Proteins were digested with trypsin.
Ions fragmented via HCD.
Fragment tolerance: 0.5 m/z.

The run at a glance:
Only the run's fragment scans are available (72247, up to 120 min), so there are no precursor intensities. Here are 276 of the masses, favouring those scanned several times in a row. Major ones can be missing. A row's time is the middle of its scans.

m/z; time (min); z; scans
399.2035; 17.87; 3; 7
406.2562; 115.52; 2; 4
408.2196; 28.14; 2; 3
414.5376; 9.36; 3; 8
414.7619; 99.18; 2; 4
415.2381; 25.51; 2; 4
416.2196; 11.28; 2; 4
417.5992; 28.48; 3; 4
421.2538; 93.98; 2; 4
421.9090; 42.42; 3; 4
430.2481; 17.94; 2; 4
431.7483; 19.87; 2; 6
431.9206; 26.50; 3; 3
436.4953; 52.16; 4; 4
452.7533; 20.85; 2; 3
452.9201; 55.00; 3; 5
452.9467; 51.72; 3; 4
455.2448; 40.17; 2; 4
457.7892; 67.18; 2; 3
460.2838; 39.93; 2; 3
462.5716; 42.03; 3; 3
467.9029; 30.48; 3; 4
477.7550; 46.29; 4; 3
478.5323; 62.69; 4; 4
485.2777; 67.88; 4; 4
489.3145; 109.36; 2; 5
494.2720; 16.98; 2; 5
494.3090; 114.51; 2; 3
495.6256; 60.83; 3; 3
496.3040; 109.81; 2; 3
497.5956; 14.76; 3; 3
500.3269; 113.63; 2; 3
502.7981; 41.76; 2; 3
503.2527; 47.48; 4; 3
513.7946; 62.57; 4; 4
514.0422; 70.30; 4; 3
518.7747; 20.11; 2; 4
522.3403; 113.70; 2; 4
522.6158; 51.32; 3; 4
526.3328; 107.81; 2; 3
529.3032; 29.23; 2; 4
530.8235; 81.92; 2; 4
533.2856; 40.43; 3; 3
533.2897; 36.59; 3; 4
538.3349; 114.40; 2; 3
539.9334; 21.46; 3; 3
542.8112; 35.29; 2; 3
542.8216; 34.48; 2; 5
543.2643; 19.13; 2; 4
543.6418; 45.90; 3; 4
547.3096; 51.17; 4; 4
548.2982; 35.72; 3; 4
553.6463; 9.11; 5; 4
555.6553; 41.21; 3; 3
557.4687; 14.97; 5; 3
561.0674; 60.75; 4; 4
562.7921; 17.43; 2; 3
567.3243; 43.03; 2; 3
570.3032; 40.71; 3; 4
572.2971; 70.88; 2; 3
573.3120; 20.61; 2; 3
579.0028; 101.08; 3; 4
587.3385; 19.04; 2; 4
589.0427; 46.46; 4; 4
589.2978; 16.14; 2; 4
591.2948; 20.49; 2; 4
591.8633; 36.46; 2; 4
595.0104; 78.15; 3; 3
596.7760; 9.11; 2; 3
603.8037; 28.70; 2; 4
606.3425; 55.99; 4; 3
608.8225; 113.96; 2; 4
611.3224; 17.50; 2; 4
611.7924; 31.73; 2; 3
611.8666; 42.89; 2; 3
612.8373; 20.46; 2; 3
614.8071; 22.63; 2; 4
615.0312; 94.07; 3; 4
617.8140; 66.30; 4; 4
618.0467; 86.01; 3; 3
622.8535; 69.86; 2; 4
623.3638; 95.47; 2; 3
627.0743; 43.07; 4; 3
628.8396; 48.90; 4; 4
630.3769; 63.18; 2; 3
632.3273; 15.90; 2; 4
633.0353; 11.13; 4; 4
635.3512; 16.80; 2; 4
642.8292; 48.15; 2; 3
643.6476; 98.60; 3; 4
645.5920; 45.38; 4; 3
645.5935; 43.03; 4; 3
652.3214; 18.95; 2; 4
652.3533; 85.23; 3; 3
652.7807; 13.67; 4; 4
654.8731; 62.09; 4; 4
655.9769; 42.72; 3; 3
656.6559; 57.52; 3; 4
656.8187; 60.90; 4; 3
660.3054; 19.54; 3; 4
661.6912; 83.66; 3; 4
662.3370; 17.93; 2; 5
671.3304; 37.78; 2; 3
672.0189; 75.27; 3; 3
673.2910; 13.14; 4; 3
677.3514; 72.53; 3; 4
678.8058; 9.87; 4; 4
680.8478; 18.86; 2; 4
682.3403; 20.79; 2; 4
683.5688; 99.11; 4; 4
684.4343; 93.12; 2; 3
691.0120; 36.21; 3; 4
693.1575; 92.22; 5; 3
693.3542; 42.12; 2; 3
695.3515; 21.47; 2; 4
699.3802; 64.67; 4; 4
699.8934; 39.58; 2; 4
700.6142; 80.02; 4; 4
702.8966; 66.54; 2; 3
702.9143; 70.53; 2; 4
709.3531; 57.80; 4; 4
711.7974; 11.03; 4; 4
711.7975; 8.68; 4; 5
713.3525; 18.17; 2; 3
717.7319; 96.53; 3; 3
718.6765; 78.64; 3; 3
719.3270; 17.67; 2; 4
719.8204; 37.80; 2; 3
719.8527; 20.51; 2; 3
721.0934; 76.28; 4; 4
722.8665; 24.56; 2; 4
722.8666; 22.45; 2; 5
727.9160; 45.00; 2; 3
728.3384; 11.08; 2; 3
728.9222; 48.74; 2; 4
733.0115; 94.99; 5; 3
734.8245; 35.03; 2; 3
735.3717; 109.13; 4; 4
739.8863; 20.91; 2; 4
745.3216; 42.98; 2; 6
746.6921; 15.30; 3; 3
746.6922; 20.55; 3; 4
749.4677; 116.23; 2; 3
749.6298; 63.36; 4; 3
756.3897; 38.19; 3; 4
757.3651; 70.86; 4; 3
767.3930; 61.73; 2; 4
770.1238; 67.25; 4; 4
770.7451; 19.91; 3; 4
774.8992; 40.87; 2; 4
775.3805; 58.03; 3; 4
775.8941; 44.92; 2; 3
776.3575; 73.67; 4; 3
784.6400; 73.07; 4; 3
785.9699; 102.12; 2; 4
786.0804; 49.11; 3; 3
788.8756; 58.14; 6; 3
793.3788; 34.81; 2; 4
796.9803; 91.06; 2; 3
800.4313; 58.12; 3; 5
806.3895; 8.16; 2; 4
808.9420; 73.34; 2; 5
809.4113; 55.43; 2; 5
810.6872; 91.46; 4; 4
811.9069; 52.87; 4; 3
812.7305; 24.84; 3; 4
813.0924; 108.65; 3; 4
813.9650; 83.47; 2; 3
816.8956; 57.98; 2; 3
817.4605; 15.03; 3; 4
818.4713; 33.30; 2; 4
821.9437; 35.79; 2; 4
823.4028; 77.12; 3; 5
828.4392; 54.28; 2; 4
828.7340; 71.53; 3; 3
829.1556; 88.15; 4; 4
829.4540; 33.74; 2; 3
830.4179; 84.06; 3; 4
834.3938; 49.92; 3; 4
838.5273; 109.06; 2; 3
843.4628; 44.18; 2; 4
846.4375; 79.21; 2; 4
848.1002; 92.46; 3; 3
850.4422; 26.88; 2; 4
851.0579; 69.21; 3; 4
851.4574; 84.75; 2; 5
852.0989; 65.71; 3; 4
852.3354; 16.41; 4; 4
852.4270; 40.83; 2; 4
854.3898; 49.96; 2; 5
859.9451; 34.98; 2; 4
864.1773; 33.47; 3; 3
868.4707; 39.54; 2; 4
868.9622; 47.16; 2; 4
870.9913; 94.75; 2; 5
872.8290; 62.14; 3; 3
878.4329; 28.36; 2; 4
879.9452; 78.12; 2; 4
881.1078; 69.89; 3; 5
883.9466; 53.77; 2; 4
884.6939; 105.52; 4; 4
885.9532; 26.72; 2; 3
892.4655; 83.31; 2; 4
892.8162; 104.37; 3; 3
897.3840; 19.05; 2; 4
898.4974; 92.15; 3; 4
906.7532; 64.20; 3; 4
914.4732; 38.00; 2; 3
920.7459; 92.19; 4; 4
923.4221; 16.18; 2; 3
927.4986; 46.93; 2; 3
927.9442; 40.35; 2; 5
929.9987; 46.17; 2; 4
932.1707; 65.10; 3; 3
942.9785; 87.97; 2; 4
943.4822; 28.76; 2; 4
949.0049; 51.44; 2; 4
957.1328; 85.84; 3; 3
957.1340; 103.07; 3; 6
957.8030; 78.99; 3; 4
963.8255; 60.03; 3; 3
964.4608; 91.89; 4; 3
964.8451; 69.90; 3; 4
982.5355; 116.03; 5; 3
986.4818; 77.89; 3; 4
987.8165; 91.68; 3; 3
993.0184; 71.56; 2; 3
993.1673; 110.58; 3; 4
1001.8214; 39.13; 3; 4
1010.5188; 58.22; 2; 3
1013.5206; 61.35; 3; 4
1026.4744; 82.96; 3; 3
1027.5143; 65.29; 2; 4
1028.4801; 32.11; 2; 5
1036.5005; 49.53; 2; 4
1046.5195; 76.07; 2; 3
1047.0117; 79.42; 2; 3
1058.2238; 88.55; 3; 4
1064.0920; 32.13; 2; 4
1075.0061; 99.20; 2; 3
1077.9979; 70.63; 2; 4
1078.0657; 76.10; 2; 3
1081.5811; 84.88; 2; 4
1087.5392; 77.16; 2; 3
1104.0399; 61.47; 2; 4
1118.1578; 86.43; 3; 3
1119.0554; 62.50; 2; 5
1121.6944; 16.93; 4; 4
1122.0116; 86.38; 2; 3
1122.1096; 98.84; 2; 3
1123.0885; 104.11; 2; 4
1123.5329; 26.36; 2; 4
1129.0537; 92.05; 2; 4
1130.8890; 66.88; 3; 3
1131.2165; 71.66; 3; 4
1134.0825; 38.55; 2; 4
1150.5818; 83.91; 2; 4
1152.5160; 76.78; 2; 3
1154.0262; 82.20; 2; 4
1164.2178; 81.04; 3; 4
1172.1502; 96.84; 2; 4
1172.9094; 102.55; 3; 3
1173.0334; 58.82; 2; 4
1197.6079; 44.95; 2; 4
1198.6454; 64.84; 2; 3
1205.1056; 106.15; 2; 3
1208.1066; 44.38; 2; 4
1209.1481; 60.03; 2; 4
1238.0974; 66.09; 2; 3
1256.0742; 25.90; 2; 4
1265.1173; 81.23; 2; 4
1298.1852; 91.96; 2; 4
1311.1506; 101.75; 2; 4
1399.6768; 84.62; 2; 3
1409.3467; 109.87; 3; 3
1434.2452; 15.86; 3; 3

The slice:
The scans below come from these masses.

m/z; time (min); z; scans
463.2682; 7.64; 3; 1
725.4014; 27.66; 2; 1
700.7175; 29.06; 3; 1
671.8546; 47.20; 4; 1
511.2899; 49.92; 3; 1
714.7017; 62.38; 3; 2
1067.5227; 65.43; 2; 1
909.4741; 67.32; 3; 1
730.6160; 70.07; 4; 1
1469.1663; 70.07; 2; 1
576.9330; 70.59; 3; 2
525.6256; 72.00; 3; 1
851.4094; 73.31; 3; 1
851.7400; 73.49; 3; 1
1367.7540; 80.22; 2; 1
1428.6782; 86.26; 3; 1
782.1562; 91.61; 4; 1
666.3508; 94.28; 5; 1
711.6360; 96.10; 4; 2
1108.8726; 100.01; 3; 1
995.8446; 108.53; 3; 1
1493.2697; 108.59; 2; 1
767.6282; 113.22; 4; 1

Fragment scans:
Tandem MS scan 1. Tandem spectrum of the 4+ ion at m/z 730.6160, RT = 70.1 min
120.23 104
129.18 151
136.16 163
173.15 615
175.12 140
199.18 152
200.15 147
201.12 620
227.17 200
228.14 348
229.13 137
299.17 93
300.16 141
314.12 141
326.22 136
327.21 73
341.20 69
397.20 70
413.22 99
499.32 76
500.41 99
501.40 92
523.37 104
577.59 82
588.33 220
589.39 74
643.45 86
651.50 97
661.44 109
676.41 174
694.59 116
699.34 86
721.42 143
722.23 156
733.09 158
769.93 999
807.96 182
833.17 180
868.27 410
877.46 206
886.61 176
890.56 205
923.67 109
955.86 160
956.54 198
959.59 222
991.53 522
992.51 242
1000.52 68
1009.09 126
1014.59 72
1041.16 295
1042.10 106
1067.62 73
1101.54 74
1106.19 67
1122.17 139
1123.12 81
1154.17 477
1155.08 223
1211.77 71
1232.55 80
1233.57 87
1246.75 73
Interpretation: unassigned

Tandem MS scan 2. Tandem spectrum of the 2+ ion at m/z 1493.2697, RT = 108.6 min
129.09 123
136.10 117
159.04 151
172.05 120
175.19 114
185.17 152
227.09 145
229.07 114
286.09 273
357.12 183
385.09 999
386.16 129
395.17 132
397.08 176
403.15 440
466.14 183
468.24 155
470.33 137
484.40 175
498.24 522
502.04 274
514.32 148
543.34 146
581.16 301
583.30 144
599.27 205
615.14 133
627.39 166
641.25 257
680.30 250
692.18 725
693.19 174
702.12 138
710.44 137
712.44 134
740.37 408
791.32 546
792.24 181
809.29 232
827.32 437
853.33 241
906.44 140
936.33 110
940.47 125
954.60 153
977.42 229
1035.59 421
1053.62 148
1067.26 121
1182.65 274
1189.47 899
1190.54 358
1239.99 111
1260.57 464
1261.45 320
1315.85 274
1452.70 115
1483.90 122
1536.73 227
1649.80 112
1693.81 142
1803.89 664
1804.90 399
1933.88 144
Interpretation: ILEPGMVLTVEPGLYIAPDADVPEQYR (prob. 99%)
Peaks accounted for:
1189.47  y10
692.18  y5
1803.89  y16
791.32  y6
1260.57  y11
1035.59  b10-H2O
740.37  b7
1804.90  y16 iso1
1190.54  y10 iso1
1261.45  y11 iso1
1182.65  b11
1315.85  y24++
641.25  b6
853.33  b8
977.42  y8
1536.73  y13
466.14  y3
792.24  y6 iso1
693.19  y5 iso1
954.60  b9
1053.62  b10
227.09  b2
906.44  y7
712.44  a7
1067.26  y19++
136.10  imm(Y)
175.19  y1
1649.80  y14

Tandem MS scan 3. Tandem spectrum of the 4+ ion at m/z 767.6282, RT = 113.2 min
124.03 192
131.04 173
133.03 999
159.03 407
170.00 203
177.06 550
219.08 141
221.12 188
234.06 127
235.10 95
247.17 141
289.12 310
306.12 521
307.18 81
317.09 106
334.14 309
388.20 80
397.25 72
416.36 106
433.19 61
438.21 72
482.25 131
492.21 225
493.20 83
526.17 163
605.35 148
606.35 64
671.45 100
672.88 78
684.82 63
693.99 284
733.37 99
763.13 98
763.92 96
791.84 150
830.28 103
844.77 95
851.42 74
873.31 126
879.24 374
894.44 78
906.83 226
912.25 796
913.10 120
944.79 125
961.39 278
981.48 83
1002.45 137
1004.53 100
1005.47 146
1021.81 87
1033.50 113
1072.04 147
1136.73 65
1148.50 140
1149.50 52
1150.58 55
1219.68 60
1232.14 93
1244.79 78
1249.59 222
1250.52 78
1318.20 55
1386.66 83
Interpretation: WFVFDTETKDLVTVHTDGNEQLSVMR (prob. 99%)
Peaks accounted for:
912.25  y24+++
306.12  y2
159.03  imm(W)
879.24  y23+++
289.12  y2-NH3
334.14  b2
693.99  y12++
961.39  y25+++
492.21  y4
1249.59  y11
791.84  b13++ or y21+++
605.35  y5
1072.04  y19++
1148.50  y10
1033.50  y9
830.28  y22+++
733.37  y6
763.13  p-H2O++++
1232.14  b21++
1021.81  y18++
493.20  y4 iso1
1386.66  y12
388.20  y3-NH3
1244.79  y22++
1250.52  y11 iso1
1136.73  y20++
606.35  y5 iso1
433.19  b3
1318.20  y23++
1149.50  y10 iso1

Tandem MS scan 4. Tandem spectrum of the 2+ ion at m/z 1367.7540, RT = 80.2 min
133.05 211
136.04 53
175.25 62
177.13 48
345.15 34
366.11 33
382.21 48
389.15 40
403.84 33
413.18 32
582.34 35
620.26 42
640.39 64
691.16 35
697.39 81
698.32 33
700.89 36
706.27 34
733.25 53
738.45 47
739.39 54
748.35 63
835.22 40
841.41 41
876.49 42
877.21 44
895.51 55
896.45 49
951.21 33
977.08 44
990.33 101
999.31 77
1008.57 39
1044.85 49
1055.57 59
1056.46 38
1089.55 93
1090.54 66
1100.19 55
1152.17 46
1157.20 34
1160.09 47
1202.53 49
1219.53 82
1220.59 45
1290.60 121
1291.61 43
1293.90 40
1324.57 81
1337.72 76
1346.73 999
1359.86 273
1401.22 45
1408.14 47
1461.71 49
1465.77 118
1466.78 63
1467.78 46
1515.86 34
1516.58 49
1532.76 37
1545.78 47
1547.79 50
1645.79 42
Interpretation: AVLEVAGVHNVLAK[+43.0058]AYGSTNPINVVR (prob. 90%)
Peaks accounted for:
1290.60  y12
990.33  b10
1089.55  b11
1219.53  y11
697.39  y6
999.31  y9
1090.54  b11 iso1
640.39  b7
175.25  y1
895.51  y8-NH3
739.39  b8
136.04  imm(Y)
1461.71  y13
1220.59  y11 iso1
1291.61  y12 iso1
1645.79  y15
876.49  b9
1532.76  y14
582.34  y5-H2O
698.32  y6 iso1
413.18  b4

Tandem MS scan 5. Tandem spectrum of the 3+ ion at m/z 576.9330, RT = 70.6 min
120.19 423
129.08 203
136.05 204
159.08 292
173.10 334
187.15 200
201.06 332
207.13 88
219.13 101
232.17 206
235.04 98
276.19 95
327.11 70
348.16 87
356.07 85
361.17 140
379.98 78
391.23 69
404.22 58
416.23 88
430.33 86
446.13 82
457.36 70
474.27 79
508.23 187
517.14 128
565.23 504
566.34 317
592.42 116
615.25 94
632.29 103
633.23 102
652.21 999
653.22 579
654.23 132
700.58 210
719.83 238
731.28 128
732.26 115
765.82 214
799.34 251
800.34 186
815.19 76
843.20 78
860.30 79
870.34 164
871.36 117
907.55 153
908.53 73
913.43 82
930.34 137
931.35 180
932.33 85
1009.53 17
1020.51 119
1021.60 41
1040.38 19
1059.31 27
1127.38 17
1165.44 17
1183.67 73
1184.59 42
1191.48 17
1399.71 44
Interpretation: no peptide assigned

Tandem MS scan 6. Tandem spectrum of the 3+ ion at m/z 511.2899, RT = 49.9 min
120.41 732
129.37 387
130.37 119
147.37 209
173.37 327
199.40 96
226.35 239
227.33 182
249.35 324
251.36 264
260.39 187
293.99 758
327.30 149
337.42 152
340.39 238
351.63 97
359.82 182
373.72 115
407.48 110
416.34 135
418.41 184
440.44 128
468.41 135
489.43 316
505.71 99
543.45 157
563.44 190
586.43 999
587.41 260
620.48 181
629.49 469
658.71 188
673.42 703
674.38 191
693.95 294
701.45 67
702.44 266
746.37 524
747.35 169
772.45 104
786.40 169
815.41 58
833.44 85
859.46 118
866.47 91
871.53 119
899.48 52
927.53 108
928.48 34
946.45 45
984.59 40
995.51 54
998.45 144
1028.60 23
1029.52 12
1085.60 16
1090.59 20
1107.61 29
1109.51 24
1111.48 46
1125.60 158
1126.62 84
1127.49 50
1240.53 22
Interpretation: MFKPELLSPAGTLK (prob. 99%)
Peaks accounted for:
586.43  y6
293.99  y6++
120.41  imm(F)
673.42  y7
746.37  b6
129.37  y1-H2O
489.43  y5
251.36  a2
587.41  y6 iso1
147.37  y1
674.38  y7 iso1
563.44  y11++
260.39  y2
418.41  y4
786.40  y8
747.35  b6 iso1
1125.60  y11
337.42  y7++
859.46  b7
373.72  b6++
407.48  b3
505.71  p-H2O+++
1126.62  y11 iso1
899.48  y9
946.45  b8
1107.61  y11-H2O
1028.60  y10
1029.52  y10 iso1

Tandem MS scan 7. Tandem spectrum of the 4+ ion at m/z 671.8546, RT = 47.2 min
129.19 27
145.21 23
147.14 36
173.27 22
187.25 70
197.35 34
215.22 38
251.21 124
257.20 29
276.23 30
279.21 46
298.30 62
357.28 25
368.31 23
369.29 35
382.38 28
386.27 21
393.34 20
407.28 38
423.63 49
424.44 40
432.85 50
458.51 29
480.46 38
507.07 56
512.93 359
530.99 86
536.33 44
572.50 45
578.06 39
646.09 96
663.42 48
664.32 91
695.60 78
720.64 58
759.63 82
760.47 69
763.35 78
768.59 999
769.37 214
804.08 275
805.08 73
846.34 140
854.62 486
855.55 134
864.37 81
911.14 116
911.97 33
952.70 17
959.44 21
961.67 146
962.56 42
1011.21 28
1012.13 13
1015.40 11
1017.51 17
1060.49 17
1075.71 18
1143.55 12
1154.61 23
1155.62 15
Interpretation: MFQQEVTITAPNGLHTRPAAQFVK (prob. 99%)
Peaks accounted for:
768.59  y14++
854.62  y16++
512.93  y14+++
804.08  y15++
961.67  y18++
251.21  a2
911.14  y17++
664.32  b5
759.63  y14-H2O++
864.37  b7
763.35  b6
663.42  y6
279.21  b2
578.06  y10++
407.28  b3
147.14  y1
197.35  y3++
1011.21  y19++
129.19  y1-H2O
1154.61  y10
959.44  b8-H2O
393.34  y3
1017.51  y9
1155.62  y10 iso1

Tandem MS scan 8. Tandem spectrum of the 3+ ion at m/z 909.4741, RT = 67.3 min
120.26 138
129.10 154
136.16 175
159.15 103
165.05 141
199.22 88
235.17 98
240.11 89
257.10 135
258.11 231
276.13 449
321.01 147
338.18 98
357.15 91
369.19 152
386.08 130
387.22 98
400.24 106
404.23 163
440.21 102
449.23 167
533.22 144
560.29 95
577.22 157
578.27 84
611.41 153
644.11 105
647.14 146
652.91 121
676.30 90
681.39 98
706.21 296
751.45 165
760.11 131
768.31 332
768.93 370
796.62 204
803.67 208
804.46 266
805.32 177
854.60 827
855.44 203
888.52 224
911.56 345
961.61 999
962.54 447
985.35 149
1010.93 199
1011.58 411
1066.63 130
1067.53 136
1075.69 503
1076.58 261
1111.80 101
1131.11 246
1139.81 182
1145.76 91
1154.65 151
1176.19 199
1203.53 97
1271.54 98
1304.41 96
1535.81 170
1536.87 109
Compared with scan 7, the neutral mass is about 42.01 Da heavier. The peaks in common include that scan's y10, y14++, y16++, y18++ and y19++. Moved by the same mass: scan 7's b2 to 321.01, b3 to 449.23, b5 to 706.21.
Interpretation: [+42.0106]-MFQQEVTITAPNGLHTRPAAQFVK (prob. 90%)
Peaks accounted for:
961.61  y18++
854.60  y16++
1075.69  y20++
768.31  y14++
706.21  b5
1010.93  y19++
1139.81  y21++
1535.81  y14
449.23  b3
577.22  b4
129.10  y1-H2O
1154.65  y10
321.01  b2
120.26  imm(F)
1066.63  y20-H2O++
1536.87  y14 iso1
1271.54  b11-NH3
1203.53  y22++
560.29  b4-NH3

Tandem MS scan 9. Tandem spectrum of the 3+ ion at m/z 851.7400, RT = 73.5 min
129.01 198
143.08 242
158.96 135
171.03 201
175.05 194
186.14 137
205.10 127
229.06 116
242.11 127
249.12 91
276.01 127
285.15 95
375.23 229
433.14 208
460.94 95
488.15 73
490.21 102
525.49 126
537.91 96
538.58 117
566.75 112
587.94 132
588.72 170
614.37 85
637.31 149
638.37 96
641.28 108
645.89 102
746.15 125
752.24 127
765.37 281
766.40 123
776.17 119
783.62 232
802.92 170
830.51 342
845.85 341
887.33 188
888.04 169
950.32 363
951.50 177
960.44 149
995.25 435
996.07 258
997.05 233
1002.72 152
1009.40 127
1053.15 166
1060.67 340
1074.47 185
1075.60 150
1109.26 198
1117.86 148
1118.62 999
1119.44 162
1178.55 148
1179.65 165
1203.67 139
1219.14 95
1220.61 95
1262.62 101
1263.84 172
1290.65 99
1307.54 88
Interpretation: FGIDMNTDHTLEEVGKQFDVTR picked at isotope +1 (prob. 80%); or FGIDMNTDHTLEEVGKQ[+0.9840]FDVTR (prob. 5%)
Fragments explained for the first candidate:
995.25  y17++
950.32  y8
830.51  b15++
1060.67  y18++
765.37  y6
783.62  y20+++
375.23  y3
433.14  b4
175.05  y1
887.33  y15++
951.50  y8 iso1
637.31  y5
1117.86  y19++
1178.55  y10
276.01  y2
205.10  b2
752.24  b13++
766.40  y6 iso1
566.75  b10++
490.21  y4
1307.54  y11
614.37  b11-H2O++

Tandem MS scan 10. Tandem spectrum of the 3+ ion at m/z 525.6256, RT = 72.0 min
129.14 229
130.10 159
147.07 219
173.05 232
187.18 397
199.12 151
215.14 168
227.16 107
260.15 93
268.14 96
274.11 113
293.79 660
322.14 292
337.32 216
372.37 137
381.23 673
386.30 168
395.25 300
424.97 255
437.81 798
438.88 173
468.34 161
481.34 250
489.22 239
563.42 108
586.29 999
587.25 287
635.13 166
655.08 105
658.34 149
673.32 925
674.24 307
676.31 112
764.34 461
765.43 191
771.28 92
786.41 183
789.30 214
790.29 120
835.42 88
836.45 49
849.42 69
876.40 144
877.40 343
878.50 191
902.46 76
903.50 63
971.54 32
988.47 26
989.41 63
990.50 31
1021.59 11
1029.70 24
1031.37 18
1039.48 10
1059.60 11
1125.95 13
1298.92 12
Compared with scan 6, the neutral mass is about 43.01 Da heavier. Shared peaks include that scan's y2, y5, y6, y6++, y7, y7++, y8 and y11++. Shifted by that mass, divided by the ion's charge: scan 6's b6 to 789.30, b6++ to 395.25, b7 to 902.46, b8 to 989.41.
Interpretation: [+43.0058]-MFKPELLSPAGTLK (prob. 60%)
Peaks accounted for:
586.29  y6
673.32  y7
293.79  y6++
674.24  y7 iso1
395.25  b6++
322.14  b2
587.25  y6 iso1
489.22  y5
129.14  y1-H2O
147.07  y1
337.32  y7++
789.30  b6
786.41  y8
658.34  b12++ or b5-H2O
790.29  b6 iso1
274.11  b4++
676.31  b5
563.42  y11++
260.15  y2
771.28  b6-H2O
902.46  b7
989.41  b8
971.54  b8-H2O
990.50  b8 iso1

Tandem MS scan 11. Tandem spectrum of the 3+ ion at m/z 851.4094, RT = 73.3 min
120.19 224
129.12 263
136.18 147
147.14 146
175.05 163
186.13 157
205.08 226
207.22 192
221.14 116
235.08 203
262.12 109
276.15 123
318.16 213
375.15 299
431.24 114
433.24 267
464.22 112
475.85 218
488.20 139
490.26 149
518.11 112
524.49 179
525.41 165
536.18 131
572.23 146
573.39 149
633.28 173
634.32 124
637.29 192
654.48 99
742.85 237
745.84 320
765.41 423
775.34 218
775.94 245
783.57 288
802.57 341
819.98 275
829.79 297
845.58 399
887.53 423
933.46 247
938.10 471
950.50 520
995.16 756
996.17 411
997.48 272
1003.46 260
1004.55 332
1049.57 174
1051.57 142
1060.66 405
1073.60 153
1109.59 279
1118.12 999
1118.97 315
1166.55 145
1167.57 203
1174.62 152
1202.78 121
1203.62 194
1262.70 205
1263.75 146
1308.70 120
Interpretation: FGIDMNTDHTLEEVGKQFDVTR (prob. 99%)
Peaks accounted for:
1118.12  y19++
995.16  y17++
950.50  y8
938.10  y16++
765.41  y6
887.53  y15++
1060.66  y18++
845.58  p-H2O+++
745.84  y19+++
375.15  y3
829.79  y14++
783.57  y20+++
433.24  b4
1003.46  a9
933.46  y8-NH3
205.08  b2
475.85  y8++
318.16  b3
637.29  y5
1049.57  y9
175.05  y1
1174.62  y20++
490.26  y4
276.15  y2
654.48  y11++

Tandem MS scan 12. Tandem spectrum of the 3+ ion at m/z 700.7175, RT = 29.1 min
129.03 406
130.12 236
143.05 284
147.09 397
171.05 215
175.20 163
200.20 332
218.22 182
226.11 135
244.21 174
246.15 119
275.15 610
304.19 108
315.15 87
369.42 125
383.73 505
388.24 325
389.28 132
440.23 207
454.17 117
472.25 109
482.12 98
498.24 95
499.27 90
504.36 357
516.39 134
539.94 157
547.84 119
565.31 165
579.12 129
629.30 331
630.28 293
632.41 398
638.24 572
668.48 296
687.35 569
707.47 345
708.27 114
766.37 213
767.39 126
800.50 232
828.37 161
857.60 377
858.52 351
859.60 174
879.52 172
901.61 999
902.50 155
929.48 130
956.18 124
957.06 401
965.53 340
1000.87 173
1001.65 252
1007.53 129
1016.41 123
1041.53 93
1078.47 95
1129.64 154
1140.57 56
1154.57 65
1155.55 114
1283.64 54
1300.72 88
Interpretation: VAQSDSVINGLKEENQKLK (prob. 99%)
Peaks accounted for:
901.61  y16++
687.35  b7
129.03  y1-H2O
147.09  y1
707.47  y12++
965.53  y17++
388.24  y3
143.05  a2
800.50  y14++ or b8
171.05  b2
1000.87  y18++
565.31  y9++
1129.64  y9
516.39  y4
1016.41  y8
472.25  y12+++
1300.72  y11
1283.64  y11-NH3

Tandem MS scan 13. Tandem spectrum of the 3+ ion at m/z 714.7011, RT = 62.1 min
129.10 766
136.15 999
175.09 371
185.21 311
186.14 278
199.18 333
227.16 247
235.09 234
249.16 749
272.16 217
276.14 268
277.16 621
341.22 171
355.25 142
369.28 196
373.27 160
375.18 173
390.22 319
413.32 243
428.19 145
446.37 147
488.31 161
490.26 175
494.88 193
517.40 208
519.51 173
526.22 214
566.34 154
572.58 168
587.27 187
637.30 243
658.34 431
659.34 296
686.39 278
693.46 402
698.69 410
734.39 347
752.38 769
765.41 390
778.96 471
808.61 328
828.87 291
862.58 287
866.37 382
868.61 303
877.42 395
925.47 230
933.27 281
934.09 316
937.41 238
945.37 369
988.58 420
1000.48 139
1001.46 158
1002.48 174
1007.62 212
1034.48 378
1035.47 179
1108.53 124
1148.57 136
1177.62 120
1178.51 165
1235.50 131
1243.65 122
Interpretation: YLLLQ[+0.9840]QFSNPANPEIHEK (prob. 50%); or YLLLQQ[+0.9840]FSNPANPEIHEK (prob. 40%)
Fragments explained for the first candidate:
136.15  imm(Y)
752.38  y6
129.10  y1-H2O
249.16  a2
277.16  b2
877.42  y15++
866.37  y7
1034.48  y9
734.39  y6-H2O
390.22  b3
934.09  b16++
276.14  y2
637.30  y5-H2O
413.32  y3
937.41  y8
526.22  y4
1035.47  y9 iso1
1148.57  y10
1235.50  y11
1108.53  b9

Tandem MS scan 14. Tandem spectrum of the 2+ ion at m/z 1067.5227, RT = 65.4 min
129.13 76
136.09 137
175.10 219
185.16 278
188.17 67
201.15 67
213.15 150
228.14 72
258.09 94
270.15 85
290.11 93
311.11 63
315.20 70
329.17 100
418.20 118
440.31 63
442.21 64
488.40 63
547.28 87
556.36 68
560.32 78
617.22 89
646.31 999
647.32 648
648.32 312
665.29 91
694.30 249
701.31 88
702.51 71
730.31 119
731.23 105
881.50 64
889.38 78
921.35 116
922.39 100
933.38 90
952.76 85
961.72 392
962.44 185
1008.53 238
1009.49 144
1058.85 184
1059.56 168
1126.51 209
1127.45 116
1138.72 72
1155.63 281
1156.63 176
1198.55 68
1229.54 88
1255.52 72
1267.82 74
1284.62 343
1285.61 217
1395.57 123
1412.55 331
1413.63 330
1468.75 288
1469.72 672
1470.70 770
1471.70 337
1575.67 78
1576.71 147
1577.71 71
Interpretation: VIGSTTYQEFSNIFEKDR (prob. 99%)
Peaks accounted for:
961.72  y16++
1284.62  y10
1412.55  y11
1413.63  y11 iso1
1155.63  y9
185.16  a2
694.30  y5
1008.53  y8
175.10  y1
1285.61  y10 iso1
1126.51  b10
962.44  b9-NH3
1156.63  y9 iso1
213.15  b2
1009.49  y8 iso1
136.09  imm(Y)
1395.57  y11-NH3
418.20  y3
1127.45  b10 iso1
921.35  y7
329.17  a4
290.11  y2
933.38  y15++
547.28  y4
270.15  b3
889.38  y14++
1575.67  y12
440.31  b5-H2O

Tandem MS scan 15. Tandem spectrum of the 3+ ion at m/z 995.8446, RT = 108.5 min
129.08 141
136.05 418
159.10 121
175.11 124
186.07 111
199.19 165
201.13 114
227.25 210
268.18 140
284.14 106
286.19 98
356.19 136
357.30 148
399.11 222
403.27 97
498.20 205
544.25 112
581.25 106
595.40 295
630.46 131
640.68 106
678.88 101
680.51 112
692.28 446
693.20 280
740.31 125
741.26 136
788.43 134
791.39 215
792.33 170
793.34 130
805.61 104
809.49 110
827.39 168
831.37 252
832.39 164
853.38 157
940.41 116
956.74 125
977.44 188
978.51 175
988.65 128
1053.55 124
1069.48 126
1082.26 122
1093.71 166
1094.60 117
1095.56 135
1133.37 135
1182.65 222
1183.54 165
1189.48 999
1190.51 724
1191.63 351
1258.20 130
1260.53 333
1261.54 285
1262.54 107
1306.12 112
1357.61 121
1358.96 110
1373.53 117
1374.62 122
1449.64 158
Same neutral mass as scan 2, in a different charge state and at about the same time. Recurring here: that scan's b10, b11, y1, y5, y6, y8, y10 and y11.
Interpretation: ILEPGMVLTVEPGLYIAPDADVPEQYR (prob. 99%)
Peaks accounted for:
1189.48  y10
1190.51  y10 iso1
692.28  y5
136.05  imm(Y)
1260.53  y11
595.40  y10++ or y4
1261.54  y11 iso1
1182.65  b11
791.39  y6
227.25  b2 or b4++
977.44  y8
199.19  a2
1183.54  b11 iso1
1449.64  b14
853.38  b8
356.19  b3
1258.20  y23-H2O++
740.31  b7
175.11  y1
1053.55  b10
1374.62  y12 iso1
1373.53  y12

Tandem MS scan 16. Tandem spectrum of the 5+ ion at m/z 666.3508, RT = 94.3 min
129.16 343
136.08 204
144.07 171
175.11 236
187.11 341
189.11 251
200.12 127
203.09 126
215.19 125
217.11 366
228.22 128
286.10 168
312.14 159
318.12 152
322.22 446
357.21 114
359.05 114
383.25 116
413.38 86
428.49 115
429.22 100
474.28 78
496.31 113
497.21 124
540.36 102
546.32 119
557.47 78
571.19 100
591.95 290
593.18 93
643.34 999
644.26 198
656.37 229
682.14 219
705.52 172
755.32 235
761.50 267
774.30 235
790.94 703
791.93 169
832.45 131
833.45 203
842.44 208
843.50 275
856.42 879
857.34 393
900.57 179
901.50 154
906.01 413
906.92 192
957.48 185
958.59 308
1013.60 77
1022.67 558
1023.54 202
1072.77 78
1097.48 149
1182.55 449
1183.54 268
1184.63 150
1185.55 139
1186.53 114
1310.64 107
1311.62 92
Interpretation: DTLTDK[+42.0106]IAGLDVGADDYLVKPFALEELHAR (prob. 60%)
Peaks accounted for:
1022.67  y18++
1182.55  y10
217.11  b2
958.59  y16++
591.95  y10++
843.50  y14++
1183.54  y10 iso1
189.11  a2
175.11  y1
682.14  y18+++
136.08  imm(Y)
957.48  b9
900.57  b8
705.52  y12++
312.14  b3-H2O
228.22  y2-H2O
546.32  b5
383.25  y3
496.31  y4
1310.64  y11
1311.62  y11 iso1
1013.60  y18-H2O++

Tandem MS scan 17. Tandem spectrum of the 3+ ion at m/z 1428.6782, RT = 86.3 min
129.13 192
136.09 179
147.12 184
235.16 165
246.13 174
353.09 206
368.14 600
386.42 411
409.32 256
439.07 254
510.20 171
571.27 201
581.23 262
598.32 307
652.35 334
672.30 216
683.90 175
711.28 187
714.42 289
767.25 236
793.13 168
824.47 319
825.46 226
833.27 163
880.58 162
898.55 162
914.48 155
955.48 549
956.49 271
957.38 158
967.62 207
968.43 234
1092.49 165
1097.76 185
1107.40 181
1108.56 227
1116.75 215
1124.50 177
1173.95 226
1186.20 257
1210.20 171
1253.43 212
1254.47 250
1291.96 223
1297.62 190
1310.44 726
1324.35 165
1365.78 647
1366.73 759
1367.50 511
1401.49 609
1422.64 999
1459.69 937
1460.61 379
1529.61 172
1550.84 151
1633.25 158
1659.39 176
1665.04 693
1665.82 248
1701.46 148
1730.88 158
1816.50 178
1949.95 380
Interpretation: KGVTPDIVM[+15.9949]PTGNEETETGEKFEDNALPWDSIDAATYVK (prob. 90%)
Peaks accounted for:
1422.64  p-H2O+++
1365.78  y12
368.14  b4-H2O
386.42  b4
1949.95  y35++
652.35  y6
824.47  y22+++
598.32  b6
581.23  y5 or b6-NH3
409.32  y3
767.25  y7
967.62  y9
129.13  y1-H2O
711.28  b7
147.12  y1
136.09  imm(Y)
1659.39  b30++
246.13  y2
510.20  y4
793.13  b15++ or b22+++
1092.49  y19++
880.58  y8

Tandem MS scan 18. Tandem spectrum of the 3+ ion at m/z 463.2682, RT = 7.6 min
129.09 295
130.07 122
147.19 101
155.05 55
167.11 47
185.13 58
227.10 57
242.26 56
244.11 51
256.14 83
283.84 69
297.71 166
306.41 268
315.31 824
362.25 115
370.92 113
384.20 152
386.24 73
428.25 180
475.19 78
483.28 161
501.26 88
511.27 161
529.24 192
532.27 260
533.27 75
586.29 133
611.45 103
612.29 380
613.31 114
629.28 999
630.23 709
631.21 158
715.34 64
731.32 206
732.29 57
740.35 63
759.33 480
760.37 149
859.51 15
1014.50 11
Interpretation: SRIATTEPGTKVK (prob. 99%)
Peaks accounted for:
629.28  y6
315.31  y6++
759.33  b7
129.09  y1-H2O
532.27  y5
529.24  b5
428.25  b4
511.27  b5-H2O
760.37  b7 iso1
147.19  y1
501.26  a5
475.19  y4
533.27  y5 iso1
740.35  y7-H2O
227.10  b2-NH3
244.11  b2
859.51  y8
1014.50  b10

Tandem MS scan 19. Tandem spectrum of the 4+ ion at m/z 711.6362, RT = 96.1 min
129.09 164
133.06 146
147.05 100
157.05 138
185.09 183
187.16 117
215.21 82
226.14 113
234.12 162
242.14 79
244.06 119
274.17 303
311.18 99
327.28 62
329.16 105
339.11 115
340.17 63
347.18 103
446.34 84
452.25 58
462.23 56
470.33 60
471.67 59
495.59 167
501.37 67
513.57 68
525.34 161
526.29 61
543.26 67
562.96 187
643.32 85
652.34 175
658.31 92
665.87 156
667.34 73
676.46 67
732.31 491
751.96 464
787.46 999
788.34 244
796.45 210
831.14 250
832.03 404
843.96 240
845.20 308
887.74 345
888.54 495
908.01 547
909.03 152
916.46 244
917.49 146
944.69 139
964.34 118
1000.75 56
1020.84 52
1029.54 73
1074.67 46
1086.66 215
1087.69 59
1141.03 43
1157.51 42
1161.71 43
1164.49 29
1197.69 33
Interpretation: RNPFHPFATFDTAALAGLALGQTVLSK (prob. 99%)
Peaks accounted for:
787.46  b14++
908.01  b17++
888.54  y18++
732.31  y7
751.96  b13++
845.20  y8
274.17  y5++
916.46  y9
843.96  b15++
1086.66  y11
562.96  b15+++
185.09  b3++
652.34  b5
129.09  a1 or y1-H2O
234.12  y2
525.34  b14+++
665.87  b11++
917.49  y9 iso1
964.34  b18++
329.16  y3-H2O
347.18  y3
147.05  y1
658.31  y6-NH3
643.32  b18+++
446.34  y4
1029.54  y10
1087.69  y11 iso1
1157.51  y12
1197.69  b10-H2O

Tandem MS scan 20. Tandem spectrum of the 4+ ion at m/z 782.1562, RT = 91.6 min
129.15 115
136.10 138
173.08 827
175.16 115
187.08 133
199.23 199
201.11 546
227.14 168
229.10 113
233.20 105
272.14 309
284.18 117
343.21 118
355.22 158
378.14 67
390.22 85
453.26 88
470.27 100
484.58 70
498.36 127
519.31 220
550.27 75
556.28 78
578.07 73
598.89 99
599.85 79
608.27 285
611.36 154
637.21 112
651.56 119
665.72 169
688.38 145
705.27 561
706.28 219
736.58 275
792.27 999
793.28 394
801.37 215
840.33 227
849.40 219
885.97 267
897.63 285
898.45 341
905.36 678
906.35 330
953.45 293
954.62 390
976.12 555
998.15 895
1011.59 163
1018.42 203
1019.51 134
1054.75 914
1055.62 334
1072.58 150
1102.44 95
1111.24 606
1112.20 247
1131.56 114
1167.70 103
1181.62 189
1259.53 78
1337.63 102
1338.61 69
Interpretation: SLAAQLDAAFRQGEHTGIQLILSGEESQR (prob. 99%)
Peaks accounted for:
792.27  y7
1054.75  b20++
998.15  b19++
173.08  a2
905.36  y8
1111.24  b21++
705.27  y6
976.12  y27+++
201.11  b2
793.28  y7 iso1
906.35  y8 iso1
272.14  b3
885.97  y24+++
519.31  y4
849.40  b16++
706.28  y6 iso1
1018.42  y9
665.72  b19+++ or b13++
1019.51  y9 iso1
343.21  b4
175.16  y1
1131.56  y10
1167.70  b22++
453.26  b5-H2O or y8++
390.22  y3
556.28  a6
1259.53  y11

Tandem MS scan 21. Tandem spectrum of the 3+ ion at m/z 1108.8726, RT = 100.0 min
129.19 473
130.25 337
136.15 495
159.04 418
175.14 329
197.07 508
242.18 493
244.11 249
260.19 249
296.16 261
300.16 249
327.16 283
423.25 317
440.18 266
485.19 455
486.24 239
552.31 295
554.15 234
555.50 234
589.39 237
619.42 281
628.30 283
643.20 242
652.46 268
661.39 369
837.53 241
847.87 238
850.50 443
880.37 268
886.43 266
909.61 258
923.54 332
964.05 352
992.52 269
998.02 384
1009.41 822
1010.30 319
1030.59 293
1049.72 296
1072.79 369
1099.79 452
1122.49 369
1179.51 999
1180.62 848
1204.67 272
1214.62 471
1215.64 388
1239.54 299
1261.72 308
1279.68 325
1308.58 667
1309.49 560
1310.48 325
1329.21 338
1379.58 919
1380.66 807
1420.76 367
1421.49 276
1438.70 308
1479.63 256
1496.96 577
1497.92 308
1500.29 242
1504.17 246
Interpretation: LQQDPPRNVEGSVYDFVAEGIEEQAEYLK picked at isotope +1 (prob. 75%); or LQQDPPRN[+0.9840]VEGSVYDFVAEGIEEQAEYLK (prob. 10%)
Fragments explained for the first candidate:
1179.51  y10
1379.58  y12
1180.62  y10 iso1
1009.41  y8
1380.66  y12 iso1
1308.58  y11
1309.49  y11 iso1
136.15  imm(Y)
242.18  b2
485.19  b4
1122.49  y9
661.39  b12++
1072.79  b19++
964.05  b17-H2O++
923.54  b16++
1010.30  y8 iso1
423.25  y3
552.31  y4
652.46  b12-H2O++
880.37  y7
260.19  y2
589.39  b10++
554.15  a5

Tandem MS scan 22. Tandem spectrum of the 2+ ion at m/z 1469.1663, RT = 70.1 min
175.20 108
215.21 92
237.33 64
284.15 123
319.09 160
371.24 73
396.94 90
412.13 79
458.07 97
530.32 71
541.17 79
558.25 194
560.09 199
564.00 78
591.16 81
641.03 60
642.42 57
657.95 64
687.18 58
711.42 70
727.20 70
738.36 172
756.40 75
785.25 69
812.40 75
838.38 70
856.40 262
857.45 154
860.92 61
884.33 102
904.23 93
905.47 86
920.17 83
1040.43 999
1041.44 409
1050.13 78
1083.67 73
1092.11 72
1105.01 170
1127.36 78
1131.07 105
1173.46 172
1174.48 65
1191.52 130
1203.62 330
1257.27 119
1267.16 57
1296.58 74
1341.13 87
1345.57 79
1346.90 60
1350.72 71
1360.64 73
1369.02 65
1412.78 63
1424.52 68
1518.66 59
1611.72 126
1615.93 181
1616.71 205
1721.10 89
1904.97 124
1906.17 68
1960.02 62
Interpretation: TISIDENMEPSPTGDFYPSPNSPAAGSR (prob. 90%)
Peaks accounted for:
1040.43  y11
1041.44  y11 iso1
1203.62  y12
856.40  y9
558.25  y6
319.09  y3
857.45  y9 iso1
1904.97  y19
284.15  b3-H2O
175.20  y1
1131.07  y22-H2O++
904.23  b8
215.21  b2
541.17  y6-NH3
812.40  y16++
756.40  b7-NH3
1296.58  b12-H2O
530.32  b5
1350.72  y13
838.38  y9-H2O
860.92  y17++

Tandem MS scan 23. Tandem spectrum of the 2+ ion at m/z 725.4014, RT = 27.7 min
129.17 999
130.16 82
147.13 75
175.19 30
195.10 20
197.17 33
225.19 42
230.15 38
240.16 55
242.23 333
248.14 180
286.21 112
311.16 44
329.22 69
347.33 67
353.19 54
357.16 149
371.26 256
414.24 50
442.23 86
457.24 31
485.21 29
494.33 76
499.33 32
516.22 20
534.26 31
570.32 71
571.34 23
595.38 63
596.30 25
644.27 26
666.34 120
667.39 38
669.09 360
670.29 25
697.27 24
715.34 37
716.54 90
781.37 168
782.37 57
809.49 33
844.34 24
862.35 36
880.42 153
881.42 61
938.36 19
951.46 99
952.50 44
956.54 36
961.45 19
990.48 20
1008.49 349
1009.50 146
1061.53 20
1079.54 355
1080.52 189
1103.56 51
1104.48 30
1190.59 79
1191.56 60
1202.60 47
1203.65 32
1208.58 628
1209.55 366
Interpretation: LKEAGAVDATFVTK (prob. 99%)
Peaks accounted for:
129.17  y1-H2O
1208.58  y12
1209.55  y12 iso1
669.09  y13++
1079.54  y11
1008.49  y10
242.23  b2
371.26  b3
1080.52  y11 iso1
248.14  y2
781.37  y7
880.42  y8
1009.50  y10 iso1
666.34  y6
951.46  y9
716.54  p-H2O++
442.23  b4
1190.59  y12-H2O
494.33  y4
147.13  y1
570.32  b6
329.22  y3-H2O
347.33  y3
595.38  y5
881.42  y8 iso1
782.37  y7 iso1
353.19  b3-H2O
1103.56  b11
414.24  a4
1202.60  b12
952.50  y9 iso1
225.19  b2-NH3
230.15  y2-H2O
667.39  y6 iso1
956.54  b10
862.35  y8-H2O
499.33  b5
1203.65  b12 iso1
1104.48  b11 iso1
596.30  y5 iso1
571.34  b6 iso1
1061.53  y11-H2O
990.48  y10-H2O
938.36  b10-H2O

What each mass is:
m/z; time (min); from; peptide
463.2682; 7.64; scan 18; SRIATTEPGTKVK
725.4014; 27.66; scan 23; LKEAGAVDATFVTK
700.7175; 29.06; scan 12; VAQSDSVINGLKEENQKLK
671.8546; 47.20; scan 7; MFQQEVTITAPNGLHTRPAAQFVK
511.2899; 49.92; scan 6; MFKPELLSPAGTLK
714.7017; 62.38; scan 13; YLLLQ[+0.9840]QFSNPANPEIHEK (site uncertain)
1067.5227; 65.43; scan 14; VIGSTTYQEFSNIFEKDR
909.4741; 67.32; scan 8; [+42.0106]-MFQQEVTITAPNGLHTRPAAQFVK
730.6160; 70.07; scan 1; unknown
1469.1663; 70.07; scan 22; TISIDENMEPSPTGDFYPSPNSPAAGSR
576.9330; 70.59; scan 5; unknown
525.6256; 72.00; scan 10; [+43.0058]-MFKPELLSPAGTLK (uncertain)
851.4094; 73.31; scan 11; FGIDMNTDHTLEEVGKQFDVTR
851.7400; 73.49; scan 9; FGIDMNTDHTLEEVGKQFDVTR picked at isotope +1 (uncertain)
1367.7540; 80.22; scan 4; AVLEVAGVHNVLAK[+43.0058]AYGSTNPINVVR
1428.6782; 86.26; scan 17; KGVTPDIVM[+15.9949]PTGNEETETGEKFEDNALPWDSIDAATYVK
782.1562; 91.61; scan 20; SLAAQLDAAFRQGEHTGIQLILSGEESQR
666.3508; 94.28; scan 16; DTLTDK[+42.0106]IAGLDVGADDYLVKPFALEELHAR (uncertain)
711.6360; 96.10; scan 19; RNPFHPFATFDTAALAGLALGQTVLSK
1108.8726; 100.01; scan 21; LQQDPPRNVEGSVYDFVAEGIEEQAEYLK picked at isotope +1 (modification uncertain)
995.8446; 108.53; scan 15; ILEPGMVLTVEPGLYIAPDADVPEQYR
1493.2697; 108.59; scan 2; ILEPGMVLTVEPGLYIAPDADVPEQYR
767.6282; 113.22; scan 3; WFVFDTETKDLVTVHTDGNEQLSVMR